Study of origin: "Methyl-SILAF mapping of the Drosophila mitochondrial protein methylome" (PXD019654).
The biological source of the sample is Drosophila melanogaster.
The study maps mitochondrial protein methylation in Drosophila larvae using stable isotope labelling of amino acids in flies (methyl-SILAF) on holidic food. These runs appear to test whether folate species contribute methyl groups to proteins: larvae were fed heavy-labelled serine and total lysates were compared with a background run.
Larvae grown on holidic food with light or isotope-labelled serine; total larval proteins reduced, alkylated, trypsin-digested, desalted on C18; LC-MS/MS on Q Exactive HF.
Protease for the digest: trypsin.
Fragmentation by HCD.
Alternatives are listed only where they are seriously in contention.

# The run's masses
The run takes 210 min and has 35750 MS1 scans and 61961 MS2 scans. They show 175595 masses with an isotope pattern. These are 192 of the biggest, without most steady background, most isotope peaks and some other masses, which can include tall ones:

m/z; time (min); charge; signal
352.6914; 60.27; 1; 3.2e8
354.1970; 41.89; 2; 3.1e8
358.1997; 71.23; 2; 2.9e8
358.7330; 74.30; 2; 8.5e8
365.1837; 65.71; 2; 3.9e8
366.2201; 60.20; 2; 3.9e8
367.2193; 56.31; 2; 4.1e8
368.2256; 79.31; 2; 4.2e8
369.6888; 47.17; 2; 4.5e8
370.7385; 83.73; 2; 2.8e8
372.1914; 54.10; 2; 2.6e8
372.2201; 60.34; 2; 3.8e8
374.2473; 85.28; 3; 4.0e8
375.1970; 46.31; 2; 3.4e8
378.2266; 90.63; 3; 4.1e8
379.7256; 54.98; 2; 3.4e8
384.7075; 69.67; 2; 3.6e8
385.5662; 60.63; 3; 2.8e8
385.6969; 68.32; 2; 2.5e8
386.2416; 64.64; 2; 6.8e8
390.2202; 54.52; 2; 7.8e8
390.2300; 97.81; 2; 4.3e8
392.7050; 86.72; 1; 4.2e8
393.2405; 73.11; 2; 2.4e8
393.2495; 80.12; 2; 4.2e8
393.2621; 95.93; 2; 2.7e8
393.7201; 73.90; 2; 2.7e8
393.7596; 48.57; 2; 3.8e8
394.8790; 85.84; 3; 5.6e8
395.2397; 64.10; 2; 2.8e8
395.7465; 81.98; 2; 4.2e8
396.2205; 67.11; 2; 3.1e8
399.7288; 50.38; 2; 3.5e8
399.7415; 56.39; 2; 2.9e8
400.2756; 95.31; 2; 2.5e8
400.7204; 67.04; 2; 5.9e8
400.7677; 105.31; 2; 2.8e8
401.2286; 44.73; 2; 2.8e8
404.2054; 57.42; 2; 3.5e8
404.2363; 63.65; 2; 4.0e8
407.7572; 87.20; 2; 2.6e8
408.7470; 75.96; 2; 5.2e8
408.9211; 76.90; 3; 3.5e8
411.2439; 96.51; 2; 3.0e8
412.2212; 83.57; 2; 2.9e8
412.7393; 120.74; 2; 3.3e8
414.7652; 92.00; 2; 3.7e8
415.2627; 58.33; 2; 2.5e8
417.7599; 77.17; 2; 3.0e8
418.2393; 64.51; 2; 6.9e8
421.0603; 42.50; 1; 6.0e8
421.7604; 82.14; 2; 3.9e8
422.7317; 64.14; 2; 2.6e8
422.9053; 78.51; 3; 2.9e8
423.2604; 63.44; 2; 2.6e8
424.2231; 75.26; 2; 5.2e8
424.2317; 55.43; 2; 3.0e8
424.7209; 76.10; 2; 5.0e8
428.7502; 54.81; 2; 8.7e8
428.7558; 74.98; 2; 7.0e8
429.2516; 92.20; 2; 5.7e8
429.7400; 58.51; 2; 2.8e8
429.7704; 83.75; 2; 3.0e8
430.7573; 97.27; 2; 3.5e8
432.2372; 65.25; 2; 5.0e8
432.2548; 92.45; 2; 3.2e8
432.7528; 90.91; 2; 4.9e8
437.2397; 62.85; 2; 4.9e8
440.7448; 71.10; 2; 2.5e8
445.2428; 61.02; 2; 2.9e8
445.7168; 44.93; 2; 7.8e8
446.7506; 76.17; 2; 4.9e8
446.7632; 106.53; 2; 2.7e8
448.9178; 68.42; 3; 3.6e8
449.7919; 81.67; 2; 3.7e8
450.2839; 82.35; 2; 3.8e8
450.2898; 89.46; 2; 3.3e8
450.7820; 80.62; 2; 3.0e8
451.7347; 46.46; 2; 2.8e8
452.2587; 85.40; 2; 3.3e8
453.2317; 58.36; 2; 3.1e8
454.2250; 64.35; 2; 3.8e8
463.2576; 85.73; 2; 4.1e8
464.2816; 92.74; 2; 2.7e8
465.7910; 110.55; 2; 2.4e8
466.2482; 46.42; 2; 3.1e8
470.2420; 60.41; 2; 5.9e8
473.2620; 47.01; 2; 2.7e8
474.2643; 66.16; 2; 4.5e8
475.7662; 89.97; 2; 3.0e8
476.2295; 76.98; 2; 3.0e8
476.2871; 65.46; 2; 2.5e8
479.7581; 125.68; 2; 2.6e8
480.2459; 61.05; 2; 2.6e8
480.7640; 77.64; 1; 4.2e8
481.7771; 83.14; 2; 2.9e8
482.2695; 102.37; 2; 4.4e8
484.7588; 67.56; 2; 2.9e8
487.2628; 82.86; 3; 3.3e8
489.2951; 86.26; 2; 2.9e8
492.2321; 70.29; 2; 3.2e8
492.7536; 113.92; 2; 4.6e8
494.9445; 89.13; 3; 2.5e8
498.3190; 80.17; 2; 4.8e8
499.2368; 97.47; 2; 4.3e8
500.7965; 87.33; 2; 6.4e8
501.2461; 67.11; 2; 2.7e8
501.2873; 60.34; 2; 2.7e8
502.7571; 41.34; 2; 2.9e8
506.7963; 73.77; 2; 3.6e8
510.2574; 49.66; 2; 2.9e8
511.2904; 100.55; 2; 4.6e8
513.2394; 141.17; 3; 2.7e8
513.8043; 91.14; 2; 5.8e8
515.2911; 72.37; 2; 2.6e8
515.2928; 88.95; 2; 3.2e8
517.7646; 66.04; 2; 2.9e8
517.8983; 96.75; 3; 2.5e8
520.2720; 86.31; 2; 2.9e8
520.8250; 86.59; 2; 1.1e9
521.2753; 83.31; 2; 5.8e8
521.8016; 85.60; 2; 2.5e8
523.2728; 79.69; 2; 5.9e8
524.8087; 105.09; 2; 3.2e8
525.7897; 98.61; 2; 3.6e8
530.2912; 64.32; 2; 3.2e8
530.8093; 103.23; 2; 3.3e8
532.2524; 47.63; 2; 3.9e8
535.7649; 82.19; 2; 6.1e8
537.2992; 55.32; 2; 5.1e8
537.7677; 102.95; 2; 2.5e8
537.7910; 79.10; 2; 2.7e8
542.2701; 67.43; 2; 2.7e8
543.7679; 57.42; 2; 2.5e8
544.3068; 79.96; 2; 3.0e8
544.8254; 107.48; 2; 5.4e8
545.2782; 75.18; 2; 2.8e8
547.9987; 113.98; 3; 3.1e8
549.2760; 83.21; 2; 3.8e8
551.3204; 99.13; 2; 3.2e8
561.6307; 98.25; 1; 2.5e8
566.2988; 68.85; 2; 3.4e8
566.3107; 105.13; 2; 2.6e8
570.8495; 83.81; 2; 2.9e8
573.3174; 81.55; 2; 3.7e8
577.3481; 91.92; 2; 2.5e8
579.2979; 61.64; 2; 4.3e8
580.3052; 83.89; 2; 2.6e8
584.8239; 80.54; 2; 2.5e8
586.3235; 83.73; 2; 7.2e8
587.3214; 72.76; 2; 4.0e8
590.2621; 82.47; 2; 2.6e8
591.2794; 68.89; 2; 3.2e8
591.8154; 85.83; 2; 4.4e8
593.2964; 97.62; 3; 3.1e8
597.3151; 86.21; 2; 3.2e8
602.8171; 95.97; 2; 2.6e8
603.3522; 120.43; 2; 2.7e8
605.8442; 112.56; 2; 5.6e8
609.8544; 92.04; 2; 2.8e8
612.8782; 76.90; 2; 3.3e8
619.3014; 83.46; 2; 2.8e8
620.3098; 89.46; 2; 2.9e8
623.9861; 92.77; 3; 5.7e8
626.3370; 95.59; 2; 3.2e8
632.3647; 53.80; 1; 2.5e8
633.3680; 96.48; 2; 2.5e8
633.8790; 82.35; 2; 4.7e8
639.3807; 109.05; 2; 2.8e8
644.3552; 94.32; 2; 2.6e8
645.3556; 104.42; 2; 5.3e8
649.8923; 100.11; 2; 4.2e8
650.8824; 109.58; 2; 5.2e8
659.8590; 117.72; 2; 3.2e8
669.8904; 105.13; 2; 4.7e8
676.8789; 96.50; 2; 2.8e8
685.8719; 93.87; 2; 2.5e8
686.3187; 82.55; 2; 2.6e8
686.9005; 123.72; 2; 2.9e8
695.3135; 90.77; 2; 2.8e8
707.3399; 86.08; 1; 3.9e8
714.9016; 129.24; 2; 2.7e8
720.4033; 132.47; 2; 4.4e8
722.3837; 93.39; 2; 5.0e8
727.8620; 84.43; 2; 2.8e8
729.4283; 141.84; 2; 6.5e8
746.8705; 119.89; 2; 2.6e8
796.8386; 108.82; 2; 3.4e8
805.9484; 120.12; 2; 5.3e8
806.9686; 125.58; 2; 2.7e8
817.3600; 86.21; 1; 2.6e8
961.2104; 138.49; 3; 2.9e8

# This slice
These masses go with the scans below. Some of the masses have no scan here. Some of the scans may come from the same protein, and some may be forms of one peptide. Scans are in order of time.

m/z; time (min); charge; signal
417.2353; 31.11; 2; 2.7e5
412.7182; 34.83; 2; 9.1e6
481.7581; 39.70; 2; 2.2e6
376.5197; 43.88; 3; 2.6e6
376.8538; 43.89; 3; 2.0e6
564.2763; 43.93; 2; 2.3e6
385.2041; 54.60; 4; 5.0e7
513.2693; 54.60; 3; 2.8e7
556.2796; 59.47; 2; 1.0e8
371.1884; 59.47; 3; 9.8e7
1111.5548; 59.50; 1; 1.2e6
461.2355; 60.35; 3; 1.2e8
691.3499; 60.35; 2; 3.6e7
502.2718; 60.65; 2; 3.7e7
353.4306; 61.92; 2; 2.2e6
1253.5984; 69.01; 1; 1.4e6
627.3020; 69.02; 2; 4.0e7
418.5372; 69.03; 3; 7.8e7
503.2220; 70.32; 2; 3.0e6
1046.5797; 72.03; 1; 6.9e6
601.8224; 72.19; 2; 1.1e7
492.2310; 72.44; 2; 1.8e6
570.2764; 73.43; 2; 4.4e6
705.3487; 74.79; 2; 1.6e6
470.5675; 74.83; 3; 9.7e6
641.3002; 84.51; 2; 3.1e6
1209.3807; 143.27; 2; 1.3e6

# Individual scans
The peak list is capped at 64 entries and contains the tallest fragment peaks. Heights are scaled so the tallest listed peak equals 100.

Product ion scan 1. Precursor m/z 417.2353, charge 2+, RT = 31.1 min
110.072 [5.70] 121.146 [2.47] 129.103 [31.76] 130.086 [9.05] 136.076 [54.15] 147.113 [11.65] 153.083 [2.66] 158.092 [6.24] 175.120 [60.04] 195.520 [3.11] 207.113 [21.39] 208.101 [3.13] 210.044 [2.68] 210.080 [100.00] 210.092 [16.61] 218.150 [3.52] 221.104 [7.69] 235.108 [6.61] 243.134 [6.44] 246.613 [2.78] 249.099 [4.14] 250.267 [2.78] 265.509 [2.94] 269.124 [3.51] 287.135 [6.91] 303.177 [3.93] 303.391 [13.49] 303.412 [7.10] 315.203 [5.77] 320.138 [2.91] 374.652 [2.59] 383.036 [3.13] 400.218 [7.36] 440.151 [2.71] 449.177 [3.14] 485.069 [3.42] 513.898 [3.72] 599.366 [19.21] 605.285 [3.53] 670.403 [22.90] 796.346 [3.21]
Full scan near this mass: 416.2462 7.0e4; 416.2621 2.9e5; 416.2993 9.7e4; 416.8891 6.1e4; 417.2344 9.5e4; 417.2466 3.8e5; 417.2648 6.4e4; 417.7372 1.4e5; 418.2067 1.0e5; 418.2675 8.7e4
Top hit: YAQRPAK (prob. 0.85) or another sequence or form (prob. 0.15)
Protein: Large ribosomal subunit protein eL28 (RpL28, Q9VZS5)
Fragment annotation:
147.113 → y1
218.150 → y2
315.203 → y3
599.366 → y5
670.403 → y6
235.108 → b2
129.103 → y1-H2O
130.086 → y1-NH3
207.113 → a2
136.076 → immonium Y

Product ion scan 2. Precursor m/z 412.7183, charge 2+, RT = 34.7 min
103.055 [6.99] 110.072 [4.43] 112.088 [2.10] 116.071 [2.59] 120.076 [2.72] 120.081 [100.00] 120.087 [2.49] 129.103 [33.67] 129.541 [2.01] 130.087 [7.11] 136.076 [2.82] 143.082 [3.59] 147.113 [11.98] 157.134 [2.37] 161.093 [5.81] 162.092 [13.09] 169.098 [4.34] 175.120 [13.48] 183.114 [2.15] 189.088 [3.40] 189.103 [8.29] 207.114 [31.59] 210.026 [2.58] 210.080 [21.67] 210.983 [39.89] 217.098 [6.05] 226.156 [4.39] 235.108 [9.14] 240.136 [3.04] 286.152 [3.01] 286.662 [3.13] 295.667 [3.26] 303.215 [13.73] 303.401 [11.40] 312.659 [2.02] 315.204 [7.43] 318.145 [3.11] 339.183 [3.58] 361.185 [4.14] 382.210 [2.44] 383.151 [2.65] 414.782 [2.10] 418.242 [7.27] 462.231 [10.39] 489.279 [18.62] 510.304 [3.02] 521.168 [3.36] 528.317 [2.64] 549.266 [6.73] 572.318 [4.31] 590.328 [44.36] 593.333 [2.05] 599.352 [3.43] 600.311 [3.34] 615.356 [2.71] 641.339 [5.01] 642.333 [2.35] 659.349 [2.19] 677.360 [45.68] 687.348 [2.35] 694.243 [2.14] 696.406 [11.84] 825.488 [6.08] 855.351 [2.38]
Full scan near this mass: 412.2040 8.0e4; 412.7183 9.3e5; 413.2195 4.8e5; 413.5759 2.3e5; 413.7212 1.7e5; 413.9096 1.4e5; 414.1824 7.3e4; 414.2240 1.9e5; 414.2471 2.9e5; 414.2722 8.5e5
Top hit: FSTADRK (prob. 0.99)
Protein: Probable enoyl-CoA hydratase, mitochondrial (Echs1, Q7JR58)
Fragment annotation:
147.113 → y1
303.215 → y2
418.242 → y3
489.279 → y4
590.328 → y5
295.667 → y5²⁺
677.360 → y6
339.183 → y6²⁺
235.108 → b2
129.103 → y1-H2O
130.087 → y1-NH3
572.318 → y5-H2O
286.662 → y5-H2O²⁺
659.349 → y6-H2O
217.098 → b2-H2O
318.145 → b3-H2O
207.114 → a2
161.093 → int. ST-CO
189.088 → int. ST
112.088 → immonium R-NH3
120.081 → immonium F

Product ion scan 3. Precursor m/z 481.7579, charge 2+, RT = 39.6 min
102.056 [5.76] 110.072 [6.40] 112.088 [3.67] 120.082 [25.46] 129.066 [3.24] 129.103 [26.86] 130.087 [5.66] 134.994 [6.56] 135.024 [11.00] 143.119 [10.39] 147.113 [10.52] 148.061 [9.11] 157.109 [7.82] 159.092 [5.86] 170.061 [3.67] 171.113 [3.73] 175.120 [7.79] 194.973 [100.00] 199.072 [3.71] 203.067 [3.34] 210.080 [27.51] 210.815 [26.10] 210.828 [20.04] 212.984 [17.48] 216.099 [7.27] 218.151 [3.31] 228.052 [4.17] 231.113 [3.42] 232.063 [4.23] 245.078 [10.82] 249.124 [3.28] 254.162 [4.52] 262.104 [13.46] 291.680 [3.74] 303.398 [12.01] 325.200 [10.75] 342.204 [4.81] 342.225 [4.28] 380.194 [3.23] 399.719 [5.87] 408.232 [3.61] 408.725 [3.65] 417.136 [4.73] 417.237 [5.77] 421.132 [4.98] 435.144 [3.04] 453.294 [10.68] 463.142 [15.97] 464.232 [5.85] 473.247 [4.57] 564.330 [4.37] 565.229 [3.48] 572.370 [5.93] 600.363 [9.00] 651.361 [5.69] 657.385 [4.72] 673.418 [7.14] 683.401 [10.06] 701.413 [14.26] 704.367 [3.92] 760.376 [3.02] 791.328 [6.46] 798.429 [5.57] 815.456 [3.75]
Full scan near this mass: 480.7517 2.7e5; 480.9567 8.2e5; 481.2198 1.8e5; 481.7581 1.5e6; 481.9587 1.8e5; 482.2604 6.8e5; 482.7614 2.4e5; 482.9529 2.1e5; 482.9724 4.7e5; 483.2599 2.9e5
Top hit: RPAKFTNE (prob. 0.99)
Protein: Probable enoyl-CoA hydratase, mitochondrial (Echs1, Q7JR58)
Fragment annotation:
148.061 → y1
262.104 → y2
254.162 → b2
325.200 → b3
453.294 → b4
600.363 → b5
701.413 → b6
815.456 → b7
408.232 → b7²⁺
245.078 → y2-NH3
291.680 → b5-H2O²⁺
683.401 → b6-H2O
342.204 → b6-H2O²⁺
798.429 → b7-NH3
399.719 → b7-NH3²⁺
572.370 → a5
673.418 → a6
473.247 → p-NH3²⁺
102.056 → immonium E
112.088 → immonium R-NH3
120.082 → immonium F

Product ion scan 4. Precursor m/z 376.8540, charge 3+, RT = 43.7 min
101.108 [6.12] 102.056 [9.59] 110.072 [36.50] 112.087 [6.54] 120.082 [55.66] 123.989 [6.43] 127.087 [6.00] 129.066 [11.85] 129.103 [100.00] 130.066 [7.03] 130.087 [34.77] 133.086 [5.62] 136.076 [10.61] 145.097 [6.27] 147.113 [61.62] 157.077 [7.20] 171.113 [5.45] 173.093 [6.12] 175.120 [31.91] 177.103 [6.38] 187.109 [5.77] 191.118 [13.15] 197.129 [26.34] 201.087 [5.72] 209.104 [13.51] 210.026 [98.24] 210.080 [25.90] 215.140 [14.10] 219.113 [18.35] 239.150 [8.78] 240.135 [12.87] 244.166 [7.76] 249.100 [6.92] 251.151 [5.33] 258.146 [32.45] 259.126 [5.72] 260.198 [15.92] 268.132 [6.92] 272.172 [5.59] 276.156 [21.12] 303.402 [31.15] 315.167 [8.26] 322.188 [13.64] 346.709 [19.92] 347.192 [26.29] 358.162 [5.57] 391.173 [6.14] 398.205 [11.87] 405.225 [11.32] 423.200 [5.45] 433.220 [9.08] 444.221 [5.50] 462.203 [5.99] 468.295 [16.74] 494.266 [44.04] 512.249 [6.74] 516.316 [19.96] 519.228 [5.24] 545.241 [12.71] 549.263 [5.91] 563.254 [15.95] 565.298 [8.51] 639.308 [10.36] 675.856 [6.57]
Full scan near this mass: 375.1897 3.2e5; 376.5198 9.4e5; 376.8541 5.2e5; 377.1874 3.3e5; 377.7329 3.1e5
Top hit: KEGM(+15.99)TAFAEK as its M+1 isotope (prob. 0.99)
Protein: Probable enoyl-CoA hydratase, mitochondrial (Echs1, Q7JR58)
Fragment annotation:
147.113 → y1
276.156 → y2
347.192 → y3
494.266 → y4
565.298 → y5
258.146 → b2
315.167 → b3
462.203 → b4
563.254 → b5
391.173 → b7²⁺
129.103 → y1-H2O
130.087 → y1-NH3
259.126 → y2-NH3
130.066 → y2-NH3²⁺
240.135 → b2-H2O
398.205 → b4-CH4SO
545.241 → b5-H2O
101.108 → a1
102.056 → immonium E
120.082 → immonium F

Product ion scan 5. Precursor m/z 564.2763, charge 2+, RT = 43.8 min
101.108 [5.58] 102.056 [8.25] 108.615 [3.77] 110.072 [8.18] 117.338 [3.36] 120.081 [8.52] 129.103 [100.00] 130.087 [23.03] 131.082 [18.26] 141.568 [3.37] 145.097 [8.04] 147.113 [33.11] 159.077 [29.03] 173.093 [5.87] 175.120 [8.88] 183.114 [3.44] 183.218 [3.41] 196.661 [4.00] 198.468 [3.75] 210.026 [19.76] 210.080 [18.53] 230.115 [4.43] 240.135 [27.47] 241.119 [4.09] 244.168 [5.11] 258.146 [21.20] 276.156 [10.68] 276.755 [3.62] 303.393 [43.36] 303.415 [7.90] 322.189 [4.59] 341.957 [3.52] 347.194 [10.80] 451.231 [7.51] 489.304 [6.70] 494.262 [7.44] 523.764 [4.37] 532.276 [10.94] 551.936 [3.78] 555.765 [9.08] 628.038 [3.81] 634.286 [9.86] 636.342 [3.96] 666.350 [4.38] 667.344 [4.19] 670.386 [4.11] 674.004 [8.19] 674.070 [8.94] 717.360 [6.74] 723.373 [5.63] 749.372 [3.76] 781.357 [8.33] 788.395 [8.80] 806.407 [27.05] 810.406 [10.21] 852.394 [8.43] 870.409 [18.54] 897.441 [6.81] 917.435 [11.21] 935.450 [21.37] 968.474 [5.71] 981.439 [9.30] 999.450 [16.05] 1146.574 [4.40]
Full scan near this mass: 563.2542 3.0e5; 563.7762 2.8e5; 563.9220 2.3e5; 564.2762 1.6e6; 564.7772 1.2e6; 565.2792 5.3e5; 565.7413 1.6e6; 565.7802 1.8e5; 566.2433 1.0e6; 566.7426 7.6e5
Top hit: KEGM(+15.99)TAFAEK (prob. 0.99)
Protein: Probable enoyl-CoA hydratase, mitochondrial (Echs1, Q7JR58)
Fragment annotation:
147.113 → y1
276.156 → y2
347.194 → y3
494.262 → y4
666.350 → y6
870.409 → y8
999.450 → y9
258.146 → b2
634.286 → b6
781.357 → b7
852.394 → b8
981.439 → b9
129.103 → y1-H2O
130.087 → y1-NH3
806.407 → y8-CH4SO
935.450 → y9-CH4SO
240.135 → b2-H2O
241.119 → b2-NH3
717.360 → b7-CH4SO
788.395 → b8-CH4SO
917.435 → b9-CH4SO
101.108 → a1
532.276 → p-CH4SO²⁺
555.765 → p-NH3²⁺
102.056 → immonium E
120.081 → immonium F

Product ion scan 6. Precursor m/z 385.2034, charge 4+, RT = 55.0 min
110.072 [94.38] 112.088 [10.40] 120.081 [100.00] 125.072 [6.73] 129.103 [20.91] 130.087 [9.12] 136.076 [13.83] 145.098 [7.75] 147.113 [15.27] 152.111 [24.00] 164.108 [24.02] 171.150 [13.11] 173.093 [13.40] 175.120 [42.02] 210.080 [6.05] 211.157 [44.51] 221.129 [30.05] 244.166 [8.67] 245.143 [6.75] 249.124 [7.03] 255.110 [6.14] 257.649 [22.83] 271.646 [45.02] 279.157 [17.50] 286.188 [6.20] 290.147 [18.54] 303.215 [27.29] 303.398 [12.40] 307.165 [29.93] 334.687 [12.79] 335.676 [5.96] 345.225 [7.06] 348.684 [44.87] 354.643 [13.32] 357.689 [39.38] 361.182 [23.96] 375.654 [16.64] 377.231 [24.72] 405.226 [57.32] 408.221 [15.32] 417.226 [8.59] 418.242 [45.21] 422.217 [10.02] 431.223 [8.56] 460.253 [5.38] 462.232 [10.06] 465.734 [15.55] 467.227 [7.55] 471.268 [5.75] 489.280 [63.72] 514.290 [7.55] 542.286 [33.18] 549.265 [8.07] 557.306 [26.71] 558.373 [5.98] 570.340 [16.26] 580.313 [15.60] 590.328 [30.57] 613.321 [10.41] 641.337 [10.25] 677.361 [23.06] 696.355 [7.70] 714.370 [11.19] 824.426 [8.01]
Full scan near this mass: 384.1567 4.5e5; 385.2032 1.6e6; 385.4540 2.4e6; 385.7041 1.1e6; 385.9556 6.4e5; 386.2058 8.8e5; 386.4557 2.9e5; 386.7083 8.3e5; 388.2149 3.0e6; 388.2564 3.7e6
Compared with scan 2, the neutral mass is about 713.36 Da heavier. The peaks in common include scan 2's y1, y2, y3, y4, y5 and y6.
Top hit: RTFHATFSTADRK (prob. 0.99)
Protein: Probable enoyl-CoA hydratase, mitochondrial (Echs1, Q7JR58)
Fragment annotation:
147.113 → y1
303.215 → y2
152.111 → y2²⁺
418.242 → y3
489.280 → y4
245.143 → y4²⁺
590.328 → y5
677.361 → y6
824.426 → y7
405.226 → b3
542.286 → b4
271.646 → b4²⁺
613.321 → b5
307.165 → b5²⁺
714.370 → b6
357.689 → b6²⁺
431.223 → b7²⁺
129.103 → y1-H2O
130.087 → y1-NH3
286.188 → y2-NH3
471.268 → y4-H2O
348.684 → b6-H2O²⁺
422.217 → b7-H2O²⁺
465.734 → b8-H2O²⁺
377.231 → a3
514.290 → a4
145.098 → int. AT-CO
173.093 → int. AT
221.129 → int. TF-CO
249.124 → int. TF
110.072 → immonium H
112.088 → immonium R-NH3
120.081 → immonium F

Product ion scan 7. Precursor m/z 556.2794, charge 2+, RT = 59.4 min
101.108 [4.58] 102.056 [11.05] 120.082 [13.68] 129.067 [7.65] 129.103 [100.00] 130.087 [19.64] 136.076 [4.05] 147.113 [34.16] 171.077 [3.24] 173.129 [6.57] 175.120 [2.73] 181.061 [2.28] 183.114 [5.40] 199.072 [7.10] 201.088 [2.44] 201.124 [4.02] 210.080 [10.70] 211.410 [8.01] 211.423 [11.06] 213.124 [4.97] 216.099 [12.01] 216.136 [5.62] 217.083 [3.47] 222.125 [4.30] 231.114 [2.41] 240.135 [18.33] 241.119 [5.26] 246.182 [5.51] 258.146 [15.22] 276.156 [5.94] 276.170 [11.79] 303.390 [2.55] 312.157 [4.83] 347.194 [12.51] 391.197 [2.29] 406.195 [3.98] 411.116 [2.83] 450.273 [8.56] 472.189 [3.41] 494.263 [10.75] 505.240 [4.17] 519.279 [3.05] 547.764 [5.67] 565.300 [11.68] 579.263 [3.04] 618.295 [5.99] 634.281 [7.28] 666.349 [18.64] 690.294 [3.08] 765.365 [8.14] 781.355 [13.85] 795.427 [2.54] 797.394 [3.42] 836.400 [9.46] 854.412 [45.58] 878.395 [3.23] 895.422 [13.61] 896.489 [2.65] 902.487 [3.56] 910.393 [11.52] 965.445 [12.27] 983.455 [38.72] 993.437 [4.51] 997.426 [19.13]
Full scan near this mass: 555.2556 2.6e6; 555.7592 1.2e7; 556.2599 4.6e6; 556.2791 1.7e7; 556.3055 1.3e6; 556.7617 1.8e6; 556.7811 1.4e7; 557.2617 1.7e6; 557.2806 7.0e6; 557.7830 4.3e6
Compared with scan 5, the neutral mass is about 15.99 Da lighter. The peaks in common include that scan's b2, y1, y2, y3, y4 and y6. Moved by the same mass: scan 5's b6 to 618.295, b7 to 765.365, b8 to 836.400, b9 to 965.445, y8 to 854.412.
Top hit: KEGMTAFAEK (prob. 0.99)
Protein: Probable enoyl-CoA hydratase, mitochondrial (Echs1, Q7JR58)
Fragment annotation:
147.113 → y1
276.156 → y2
347.194 → y3
494.263 → y4
565.300 → y5
666.349 → y6
797.394 → y7
854.412 → y8
983.455 → y9
258.146 → b2
618.295 → b6
765.365 → b7
836.400 → b8
965.445 → b9
129.103 → y1-H2O
130.087 → y1-NH3
240.135 → b2-H2O
241.119 → b2-NH3
101.108 → a1
547.764 → p-NH3²⁺
201.088 → int. AE
391.197 → int. TAFA
102.056 → immonium E
120.082 → immonium F

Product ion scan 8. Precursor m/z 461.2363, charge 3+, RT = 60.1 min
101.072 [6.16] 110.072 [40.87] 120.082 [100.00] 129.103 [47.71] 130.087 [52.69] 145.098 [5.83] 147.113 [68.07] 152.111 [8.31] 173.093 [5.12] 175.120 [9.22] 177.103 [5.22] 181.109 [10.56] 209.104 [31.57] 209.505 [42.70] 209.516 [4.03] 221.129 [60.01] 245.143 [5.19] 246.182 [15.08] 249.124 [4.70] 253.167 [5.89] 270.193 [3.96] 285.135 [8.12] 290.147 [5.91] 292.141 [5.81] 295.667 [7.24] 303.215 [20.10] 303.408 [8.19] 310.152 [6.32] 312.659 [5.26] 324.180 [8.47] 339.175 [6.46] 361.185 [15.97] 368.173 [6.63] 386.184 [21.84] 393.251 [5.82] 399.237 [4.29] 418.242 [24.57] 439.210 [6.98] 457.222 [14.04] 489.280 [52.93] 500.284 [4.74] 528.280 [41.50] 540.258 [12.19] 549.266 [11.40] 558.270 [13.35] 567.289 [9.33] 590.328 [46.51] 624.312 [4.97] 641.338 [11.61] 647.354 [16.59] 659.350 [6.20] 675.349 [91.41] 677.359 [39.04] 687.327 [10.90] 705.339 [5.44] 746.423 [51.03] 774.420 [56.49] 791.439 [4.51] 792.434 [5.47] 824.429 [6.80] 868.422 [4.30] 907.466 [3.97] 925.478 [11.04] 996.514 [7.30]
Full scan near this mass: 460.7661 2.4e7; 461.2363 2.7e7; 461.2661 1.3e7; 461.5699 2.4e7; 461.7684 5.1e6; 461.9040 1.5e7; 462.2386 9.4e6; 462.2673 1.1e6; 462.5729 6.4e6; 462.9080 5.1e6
Compared with scan 6, this peptide measures about 156.10 Da lighter. The peaks in common include scan 6's y2, y2²⁺, y3, y4, y4²⁺, y5, y6 and y7. Moved by the same mass: scan 6's b3 to 249.124 (b2 here), b4 to 386.184 (b3 here), b5 to 457.222 (b4 here), b6 to 558.270 (b5 here).
Top hit: TFHATFSTADRK (prob. 0.99)
Protein: Probable enoyl-CoA hydratase, mitochondrial (Echs1, Q7JR58)
Fragment annotation:
147.113 → y1
303.215 → y2
152.111 → y2²⁺
418.242 → y3
489.280 → y4
245.143 → y4²⁺
590.328 → y5
295.667 → y5²⁺
677.359 → y6
824.429 → y7
925.478 → y8
996.514 → y9
567.289 → y10²⁺
249.124 → b2
386.184 → b3
457.222 → b4
558.270 → b5
705.339 → b6
129.103 → y1-H2O
130.087 → y1-NH3
659.350 → y6-H2O
907.466 → y8-H2O
368.173 → b3-H2O
439.210 → b4-H2O
540.258 → b5-H2O
687.327 → b6-H2O
221.129 → a2
145.098 → int. AT-CO
173.093 → int. AT
181.109 → int. HA-CO
209.104 → int. HA
285.135 → int. FH
292.141 → int. HAT-H2O
310.152 → int. HAT
110.072 → immonium H
120.082 → immonium F

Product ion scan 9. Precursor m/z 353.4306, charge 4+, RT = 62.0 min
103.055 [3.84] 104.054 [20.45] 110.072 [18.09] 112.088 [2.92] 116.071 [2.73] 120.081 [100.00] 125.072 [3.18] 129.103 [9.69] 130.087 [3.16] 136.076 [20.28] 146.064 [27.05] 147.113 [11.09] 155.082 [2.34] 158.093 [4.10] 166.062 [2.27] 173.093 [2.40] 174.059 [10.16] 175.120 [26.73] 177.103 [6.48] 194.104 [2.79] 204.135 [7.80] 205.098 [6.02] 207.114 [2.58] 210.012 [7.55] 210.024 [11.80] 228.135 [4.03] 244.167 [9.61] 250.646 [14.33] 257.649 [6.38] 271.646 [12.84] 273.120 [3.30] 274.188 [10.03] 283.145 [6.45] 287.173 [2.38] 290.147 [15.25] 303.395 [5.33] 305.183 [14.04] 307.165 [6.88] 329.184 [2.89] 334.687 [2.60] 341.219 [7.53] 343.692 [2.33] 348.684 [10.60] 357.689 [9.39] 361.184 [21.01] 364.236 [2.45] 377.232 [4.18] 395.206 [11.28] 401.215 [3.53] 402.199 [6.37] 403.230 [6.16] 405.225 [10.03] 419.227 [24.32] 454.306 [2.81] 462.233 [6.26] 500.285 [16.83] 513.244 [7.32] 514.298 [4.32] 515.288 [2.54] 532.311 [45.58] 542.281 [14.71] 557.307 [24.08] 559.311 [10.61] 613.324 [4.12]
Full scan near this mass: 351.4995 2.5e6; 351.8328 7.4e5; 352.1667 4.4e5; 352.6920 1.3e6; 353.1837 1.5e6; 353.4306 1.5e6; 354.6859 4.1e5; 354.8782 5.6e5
Top hit: RTFHATFSTADR as its M+1 isotope (prob. 0.99)
Protein: Probable enoyl-CoA hydratase, mitochondrial (Echs1, Q7JR58)
Fragment annotation:
175.120 → y1
290.147 → y2
361.184 → y3
462.233 → y4
405.225 → b3
542.281 → b4
271.646 → b4²⁺
613.324 → b5
307.165 → b5²⁺
357.689 → b6²⁺
158.093 → y1-NH3
273.120 → y2-NH3
348.684 → b6-H2O²⁺
377.232 → a3
110.072 → immonium H
112.088 → immonium R-NH3
120.081 → immonium F

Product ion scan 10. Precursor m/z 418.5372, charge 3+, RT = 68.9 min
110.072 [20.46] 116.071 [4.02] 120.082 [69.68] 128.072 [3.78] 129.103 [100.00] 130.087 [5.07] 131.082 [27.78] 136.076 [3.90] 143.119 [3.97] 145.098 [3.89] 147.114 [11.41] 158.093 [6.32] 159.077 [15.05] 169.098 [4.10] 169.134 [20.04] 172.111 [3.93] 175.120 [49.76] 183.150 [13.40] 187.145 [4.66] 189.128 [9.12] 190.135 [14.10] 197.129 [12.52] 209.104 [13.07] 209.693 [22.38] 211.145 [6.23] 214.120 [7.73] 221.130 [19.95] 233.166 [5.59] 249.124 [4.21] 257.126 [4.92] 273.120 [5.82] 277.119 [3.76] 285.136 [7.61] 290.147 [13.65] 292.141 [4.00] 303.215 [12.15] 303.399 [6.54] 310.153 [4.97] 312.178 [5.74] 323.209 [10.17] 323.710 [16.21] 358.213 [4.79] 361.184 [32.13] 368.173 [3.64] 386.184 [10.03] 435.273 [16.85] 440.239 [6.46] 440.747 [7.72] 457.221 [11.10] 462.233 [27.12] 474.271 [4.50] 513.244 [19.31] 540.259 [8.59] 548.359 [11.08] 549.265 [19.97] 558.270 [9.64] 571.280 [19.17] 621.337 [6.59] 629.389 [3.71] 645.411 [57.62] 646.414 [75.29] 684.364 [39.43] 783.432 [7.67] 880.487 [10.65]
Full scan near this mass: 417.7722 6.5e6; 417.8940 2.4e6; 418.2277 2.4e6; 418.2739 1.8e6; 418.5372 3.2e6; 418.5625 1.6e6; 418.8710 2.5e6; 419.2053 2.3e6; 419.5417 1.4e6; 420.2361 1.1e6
Against scan 8, this peptide measures about 128.10 Da lighter. Shared peaks include that scan's b2, b3, b4 and b5. Shifted by that mass: scan 8's y2 to 175.120 (y1 here), y3 to 290.147 (y2 here), y4 to 361.184 (y3 here), y5 to 462.233 (y4 here), y6 to 549.265 (y5 here).
Top hit: TFHATFSTADR (prob. 0.99)
Protein: Probable enoyl-CoA hydratase, mitochondrial (Echs1, Q7JR58)
Fragment annotation:
175.120 → y1
290.147 → y2
361.184 → y3
462.233 → y4
549.265 → y5
249.124 → b2
386.184 → b3
457.221 → b4
558.270 → b5
158.093 → y1-NH3
273.120 → y2-NH3
368.173 → b3-H2O
540.259 → b5-H2O
221.130 → a2
292.141 → int. HAT-H2O
310.153 → int. HAT
110.072 → immonium H
120.082 → immonium F
Probably mixed in: SAVNPVLMQHR (3+), giving b2 159.077, y2 312.178, y3 440.239, y4 571.280, y5 684.364, y6 783.432, y7 880.487

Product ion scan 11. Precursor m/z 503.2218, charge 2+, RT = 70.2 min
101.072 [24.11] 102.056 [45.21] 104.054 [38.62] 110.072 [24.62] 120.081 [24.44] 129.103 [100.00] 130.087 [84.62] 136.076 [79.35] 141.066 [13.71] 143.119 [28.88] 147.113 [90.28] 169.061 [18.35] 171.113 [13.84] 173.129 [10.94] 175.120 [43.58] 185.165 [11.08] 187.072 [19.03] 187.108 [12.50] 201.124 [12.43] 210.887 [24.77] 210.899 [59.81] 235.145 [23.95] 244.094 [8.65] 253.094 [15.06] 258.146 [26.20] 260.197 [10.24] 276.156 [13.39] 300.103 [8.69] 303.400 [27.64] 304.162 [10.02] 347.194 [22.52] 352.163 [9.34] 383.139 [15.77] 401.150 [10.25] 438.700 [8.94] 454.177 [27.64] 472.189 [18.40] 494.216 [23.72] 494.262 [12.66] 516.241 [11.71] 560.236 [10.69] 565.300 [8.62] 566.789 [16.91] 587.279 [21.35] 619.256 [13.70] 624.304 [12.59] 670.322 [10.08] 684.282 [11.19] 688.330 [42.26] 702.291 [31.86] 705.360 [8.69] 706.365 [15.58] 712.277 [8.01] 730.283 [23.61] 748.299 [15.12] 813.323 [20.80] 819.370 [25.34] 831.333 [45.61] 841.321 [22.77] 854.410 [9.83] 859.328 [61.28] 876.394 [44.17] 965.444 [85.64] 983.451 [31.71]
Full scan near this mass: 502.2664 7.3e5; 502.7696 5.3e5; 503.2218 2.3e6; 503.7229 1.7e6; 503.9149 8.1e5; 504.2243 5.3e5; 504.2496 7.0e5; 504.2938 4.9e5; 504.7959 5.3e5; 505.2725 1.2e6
Top hit: not identified

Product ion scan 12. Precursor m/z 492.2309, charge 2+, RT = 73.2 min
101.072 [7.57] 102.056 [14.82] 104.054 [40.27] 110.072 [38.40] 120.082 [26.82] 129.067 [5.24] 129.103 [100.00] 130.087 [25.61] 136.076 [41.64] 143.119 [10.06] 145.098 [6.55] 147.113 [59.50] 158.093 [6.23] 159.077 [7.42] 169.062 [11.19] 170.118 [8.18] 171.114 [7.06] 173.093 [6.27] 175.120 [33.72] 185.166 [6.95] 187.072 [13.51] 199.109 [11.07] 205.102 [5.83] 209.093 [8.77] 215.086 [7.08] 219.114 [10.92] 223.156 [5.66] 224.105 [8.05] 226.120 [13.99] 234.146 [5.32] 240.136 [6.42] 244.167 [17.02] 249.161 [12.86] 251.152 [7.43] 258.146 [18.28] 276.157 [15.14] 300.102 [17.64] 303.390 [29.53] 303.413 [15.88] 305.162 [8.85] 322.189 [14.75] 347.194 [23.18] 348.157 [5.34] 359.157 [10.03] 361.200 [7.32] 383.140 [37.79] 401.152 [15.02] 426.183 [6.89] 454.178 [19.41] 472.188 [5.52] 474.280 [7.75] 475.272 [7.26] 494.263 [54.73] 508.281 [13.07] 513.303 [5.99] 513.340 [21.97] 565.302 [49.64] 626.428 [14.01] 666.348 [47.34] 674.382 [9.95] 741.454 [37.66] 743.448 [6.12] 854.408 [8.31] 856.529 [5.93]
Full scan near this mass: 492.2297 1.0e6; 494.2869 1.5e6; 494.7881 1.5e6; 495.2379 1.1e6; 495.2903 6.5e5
Compared with scan 7, the neutral mass is about 128.10 Da lighter. Recurring here: scan 7's y1, y2, y3, y4, y5, y6 and y8.
Top hit: EGMTAFAEK (prob. 0.99)
Protein: Probable enoyl-CoA hydratase, mitochondrial (Echs1, Q7JR58)
Fragment annotation:
147.113 → y1
276.157 → y2
347.194 → y3
494.263 → y4
565.302 → y5
666.348 → y6
854.408 → y8
187.072 → b2
129.103 → y1-H2O
130.087 → y1-NH3
258.146 → y2-H2O
169.062 → b2-H2O
300.102 → b3-H2O
401.152 → b4-H2O
472.188 → b5-H2O
102.056 → a1
159.077 → a2
348.157 → int. FAE
104.054 → immonium M
120.082 → immonium F

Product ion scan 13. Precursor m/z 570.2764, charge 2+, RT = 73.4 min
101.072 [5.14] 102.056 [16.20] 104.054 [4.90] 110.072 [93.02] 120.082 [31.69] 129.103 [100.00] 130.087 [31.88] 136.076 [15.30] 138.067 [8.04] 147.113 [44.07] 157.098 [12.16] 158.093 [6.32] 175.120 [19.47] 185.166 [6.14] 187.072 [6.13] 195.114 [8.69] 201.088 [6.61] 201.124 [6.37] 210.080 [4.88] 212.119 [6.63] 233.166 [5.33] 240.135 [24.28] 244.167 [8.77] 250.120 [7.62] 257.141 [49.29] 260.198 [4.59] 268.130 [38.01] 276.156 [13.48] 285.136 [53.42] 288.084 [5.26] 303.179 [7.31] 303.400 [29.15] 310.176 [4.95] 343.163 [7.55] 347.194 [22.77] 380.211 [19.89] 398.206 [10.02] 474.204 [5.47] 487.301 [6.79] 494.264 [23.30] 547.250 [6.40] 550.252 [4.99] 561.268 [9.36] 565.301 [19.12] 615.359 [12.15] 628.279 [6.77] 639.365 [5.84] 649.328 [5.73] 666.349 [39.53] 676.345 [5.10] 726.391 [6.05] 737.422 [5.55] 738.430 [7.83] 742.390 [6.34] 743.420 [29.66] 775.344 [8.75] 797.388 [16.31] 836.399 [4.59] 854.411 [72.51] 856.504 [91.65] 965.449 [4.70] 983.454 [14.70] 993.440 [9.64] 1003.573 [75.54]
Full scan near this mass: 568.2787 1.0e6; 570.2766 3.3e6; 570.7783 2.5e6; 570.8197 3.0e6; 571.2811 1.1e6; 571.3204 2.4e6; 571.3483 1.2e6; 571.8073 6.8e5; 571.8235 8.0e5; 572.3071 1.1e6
Compared with scan 7, the neutral mass is about 27.99 Da heavier. Shared peaks include scan 7's y2, y3, y4, y5, y6, y7, y8 and y9. Shifted by that mass: that scan's b9 to 993.440.
Top hit: (+27.99)-KEGMTAFAEK (prob. 0.90)
Protein: Probable enoyl-CoA hydratase, mitochondrial (Echs1, Q7JR58)
Fragment annotation:
147.113 → y1
276.156 → y2
347.194 → y3
494.264 → y4
565.301 → y5
666.349 → y6
797.388 → y7
854.411 → y8
983.454 → y9
157.098 → b1
343.163 → b3
474.204 → b4
993.440 → b9
130.087 → y1-NH3
649.328 → y6-NH3
836.399 → y8-H2O
965.449 → y9-H2O
268.130 → b2-H2O
628.279 → b6-H2O
775.344 → b7-H2O
129.103 → a1
561.268 → p-H2O²⁺
187.072 → int. EG
201.088 → int. AE
102.056 → immonium E
104.054 → immonium M
120.082 → immonium F

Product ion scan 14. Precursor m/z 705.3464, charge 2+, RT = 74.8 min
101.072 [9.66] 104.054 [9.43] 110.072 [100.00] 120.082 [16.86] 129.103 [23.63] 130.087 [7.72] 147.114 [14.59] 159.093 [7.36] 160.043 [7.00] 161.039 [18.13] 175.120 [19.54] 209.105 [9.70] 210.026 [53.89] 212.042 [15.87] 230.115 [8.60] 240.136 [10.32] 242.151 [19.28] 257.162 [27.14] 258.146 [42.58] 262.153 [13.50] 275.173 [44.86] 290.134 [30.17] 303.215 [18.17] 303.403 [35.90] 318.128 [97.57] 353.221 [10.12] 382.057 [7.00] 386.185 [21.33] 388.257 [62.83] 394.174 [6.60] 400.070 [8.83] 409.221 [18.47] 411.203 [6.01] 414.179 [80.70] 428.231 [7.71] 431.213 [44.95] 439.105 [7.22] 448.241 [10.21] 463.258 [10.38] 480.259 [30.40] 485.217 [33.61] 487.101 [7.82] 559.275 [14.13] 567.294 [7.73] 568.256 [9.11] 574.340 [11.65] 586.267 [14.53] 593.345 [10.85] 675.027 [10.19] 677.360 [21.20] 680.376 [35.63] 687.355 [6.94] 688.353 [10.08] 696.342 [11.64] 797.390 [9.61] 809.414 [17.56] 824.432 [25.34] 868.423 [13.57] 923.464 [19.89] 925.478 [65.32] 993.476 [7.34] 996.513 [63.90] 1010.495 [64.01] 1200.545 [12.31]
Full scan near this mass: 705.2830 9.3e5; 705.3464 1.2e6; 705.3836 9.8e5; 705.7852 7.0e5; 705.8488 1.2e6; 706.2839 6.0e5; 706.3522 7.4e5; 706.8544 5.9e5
Against scan 8, the neutral mass is about 27.99 Da heavier. The peaks in common include scan 8's y1, y2, y6, y7, y8, y9 and y10²⁺. Moved by the same mass: scan 8's b3 to 414.179, b4 to 485.217, b5 to 586.267.
Top hit: (+27.99)-TFHATFSTADRK (prob. 0.85) or another sequence or form (prob. 0.15)
Protein: Probable enoyl-CoA hydratase, mitochondrial (Echs1, Q7JR58)
Fragment annotation:
147.114 → y1
303.215 → y2
677.360 → y6
824.432 → y7
925.478 → y8
996.513 → y9
567.294 → y10²⁺
414.179 → b3
485.217 → b4
586.267 → b5
129.103 → y1-H2O
130.087 → y1-NH3
568.256 → b5-H2O
386.185 → a3
696.342 → p-H2O²⁺
110.072 → immonium H
120.082 → immonium F

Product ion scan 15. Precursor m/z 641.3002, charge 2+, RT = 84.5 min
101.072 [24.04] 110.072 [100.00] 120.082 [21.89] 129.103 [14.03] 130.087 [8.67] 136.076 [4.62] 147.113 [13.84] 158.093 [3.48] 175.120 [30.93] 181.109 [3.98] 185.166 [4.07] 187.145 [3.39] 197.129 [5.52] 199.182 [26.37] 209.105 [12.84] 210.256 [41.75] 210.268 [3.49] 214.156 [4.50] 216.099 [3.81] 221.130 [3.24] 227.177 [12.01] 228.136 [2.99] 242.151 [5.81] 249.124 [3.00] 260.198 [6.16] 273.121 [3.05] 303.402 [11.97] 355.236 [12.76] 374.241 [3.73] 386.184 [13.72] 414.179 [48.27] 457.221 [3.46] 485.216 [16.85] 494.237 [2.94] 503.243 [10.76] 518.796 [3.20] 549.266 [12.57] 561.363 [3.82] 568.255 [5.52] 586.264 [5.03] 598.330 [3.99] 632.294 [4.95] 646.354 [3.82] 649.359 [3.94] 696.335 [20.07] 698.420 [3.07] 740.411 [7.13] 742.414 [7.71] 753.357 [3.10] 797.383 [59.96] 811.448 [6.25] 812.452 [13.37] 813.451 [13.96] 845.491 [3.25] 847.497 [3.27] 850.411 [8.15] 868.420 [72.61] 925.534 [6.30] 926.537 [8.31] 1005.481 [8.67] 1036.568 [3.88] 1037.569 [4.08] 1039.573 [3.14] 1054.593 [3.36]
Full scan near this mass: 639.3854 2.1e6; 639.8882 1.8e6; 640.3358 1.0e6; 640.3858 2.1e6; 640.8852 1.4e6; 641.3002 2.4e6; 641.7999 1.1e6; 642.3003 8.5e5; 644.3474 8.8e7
Compared with scan 10, the neutral mass is about 28.00 Da heavier. Recurring here: that scan's y1 and y5. Moved by the same mass: that scan's b3 to 414.179, b4 to 485.216, b5 to 586.264.
Top hit: (+27.99)-TFHATFSTADR (prob. 0.90)
Protein: Probable enoyl-CoA hydratase, mitochondrial (Echs1, Q7JR58)
Fragment annotation:
175.120 → y1
549.266 → y5
696.335 → y6
797.383 → y7
868.420 → y8
1005.481 → y9
503.243 → y9²⁺
414.179 → b3
485.216 → b4
586.264 → b5
158.093 → y1-NH3
273.121 → y2-NH3
850.411 → y8-H2O
494.237 → y9-H2O²⁺
568.255 → b5-H2O
249.124 → a2
386.184 → a3
457.221 → a4
632.294 → p-H2O²⁺
181.109 → int. HA-CO
209.105 → int. HA
110.072 → immonium H
120.082 → immonium F

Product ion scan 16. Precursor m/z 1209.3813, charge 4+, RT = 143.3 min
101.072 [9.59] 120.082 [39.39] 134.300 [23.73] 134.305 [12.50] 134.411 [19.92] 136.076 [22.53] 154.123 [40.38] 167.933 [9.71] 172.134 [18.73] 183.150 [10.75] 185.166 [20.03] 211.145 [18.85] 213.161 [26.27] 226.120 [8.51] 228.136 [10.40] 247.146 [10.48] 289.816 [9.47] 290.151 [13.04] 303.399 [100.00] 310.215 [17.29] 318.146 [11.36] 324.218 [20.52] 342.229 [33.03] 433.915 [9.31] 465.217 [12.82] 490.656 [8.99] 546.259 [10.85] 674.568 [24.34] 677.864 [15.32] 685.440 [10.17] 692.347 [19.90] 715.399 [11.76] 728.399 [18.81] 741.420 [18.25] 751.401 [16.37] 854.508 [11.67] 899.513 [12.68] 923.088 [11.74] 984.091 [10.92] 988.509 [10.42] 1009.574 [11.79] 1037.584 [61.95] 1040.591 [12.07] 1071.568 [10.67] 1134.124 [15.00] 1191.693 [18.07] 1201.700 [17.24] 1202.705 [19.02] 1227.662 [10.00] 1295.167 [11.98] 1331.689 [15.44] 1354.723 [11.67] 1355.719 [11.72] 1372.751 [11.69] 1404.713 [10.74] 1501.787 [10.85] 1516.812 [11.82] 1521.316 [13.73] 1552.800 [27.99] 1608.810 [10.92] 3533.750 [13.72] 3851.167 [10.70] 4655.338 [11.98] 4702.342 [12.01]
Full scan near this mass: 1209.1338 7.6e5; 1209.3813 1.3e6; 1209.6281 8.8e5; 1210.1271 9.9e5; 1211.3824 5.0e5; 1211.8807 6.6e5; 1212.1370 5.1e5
Top hit: no peptide assigned

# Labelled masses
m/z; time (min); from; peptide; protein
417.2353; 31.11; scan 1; YAQRPAK; RpL28
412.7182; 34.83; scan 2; FSTADRK; Echs1
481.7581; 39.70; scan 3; RPAKFTNE; Echs1
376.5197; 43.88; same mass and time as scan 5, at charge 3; KEGM(+15.99)TAFAEK; Echs1
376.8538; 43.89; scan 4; KEGM(+15.99)TAFAEK as its M+1 isotope; Echs1
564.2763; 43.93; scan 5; KEGM(+15.99)TAFAEK; Echs1
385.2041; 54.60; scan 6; RTFHATFSTADRK; Echs1
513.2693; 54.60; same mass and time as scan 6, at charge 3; RTFHATFSTADRK; Echs1
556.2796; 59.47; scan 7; KEGMTAFAEK; Echs1
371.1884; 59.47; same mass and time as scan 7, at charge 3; KEGMTAFAEK; Echs1
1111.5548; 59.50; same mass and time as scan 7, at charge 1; KEGMTAFAEK; Echs1
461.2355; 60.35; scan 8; TFHATFSTADRK; Echs1
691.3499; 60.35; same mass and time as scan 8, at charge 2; TFHATFSTADRK; Echs1
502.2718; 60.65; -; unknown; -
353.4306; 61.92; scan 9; RTFHATFSTADR as its M+1 isotope; Echs1
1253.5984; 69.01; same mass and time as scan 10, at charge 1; TFHATFSTADR; Echs1
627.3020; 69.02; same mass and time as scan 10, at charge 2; TFHATFSTADR; Echs1
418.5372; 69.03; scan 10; TFHATFSTADR; Echs1
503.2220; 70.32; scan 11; unknown; -
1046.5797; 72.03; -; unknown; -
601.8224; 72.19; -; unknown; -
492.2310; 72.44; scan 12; EGMTAFAEK; Echs1
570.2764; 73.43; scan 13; (+27.99)-KEGMTAFAEK; Echs1
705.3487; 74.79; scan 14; (+27.99)-TFHATFSTADRK; Echs1
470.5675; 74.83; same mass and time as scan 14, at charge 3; (+27.99)-TFHATFSTADRK; Echs1
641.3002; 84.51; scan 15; (+27.99)-TFHATFSTADR; Echs1
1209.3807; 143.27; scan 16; unknown; -

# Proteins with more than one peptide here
- Scans 2, 3, 4, 5, 6, 7, 8, 9, 10, 12, 13, 14 and 15: 8 peptides of Probable enoyl-CoA hydratase, mitochondrial (Echs1, Q7JR58). These scans cover residues 266-295 of its 295 residues.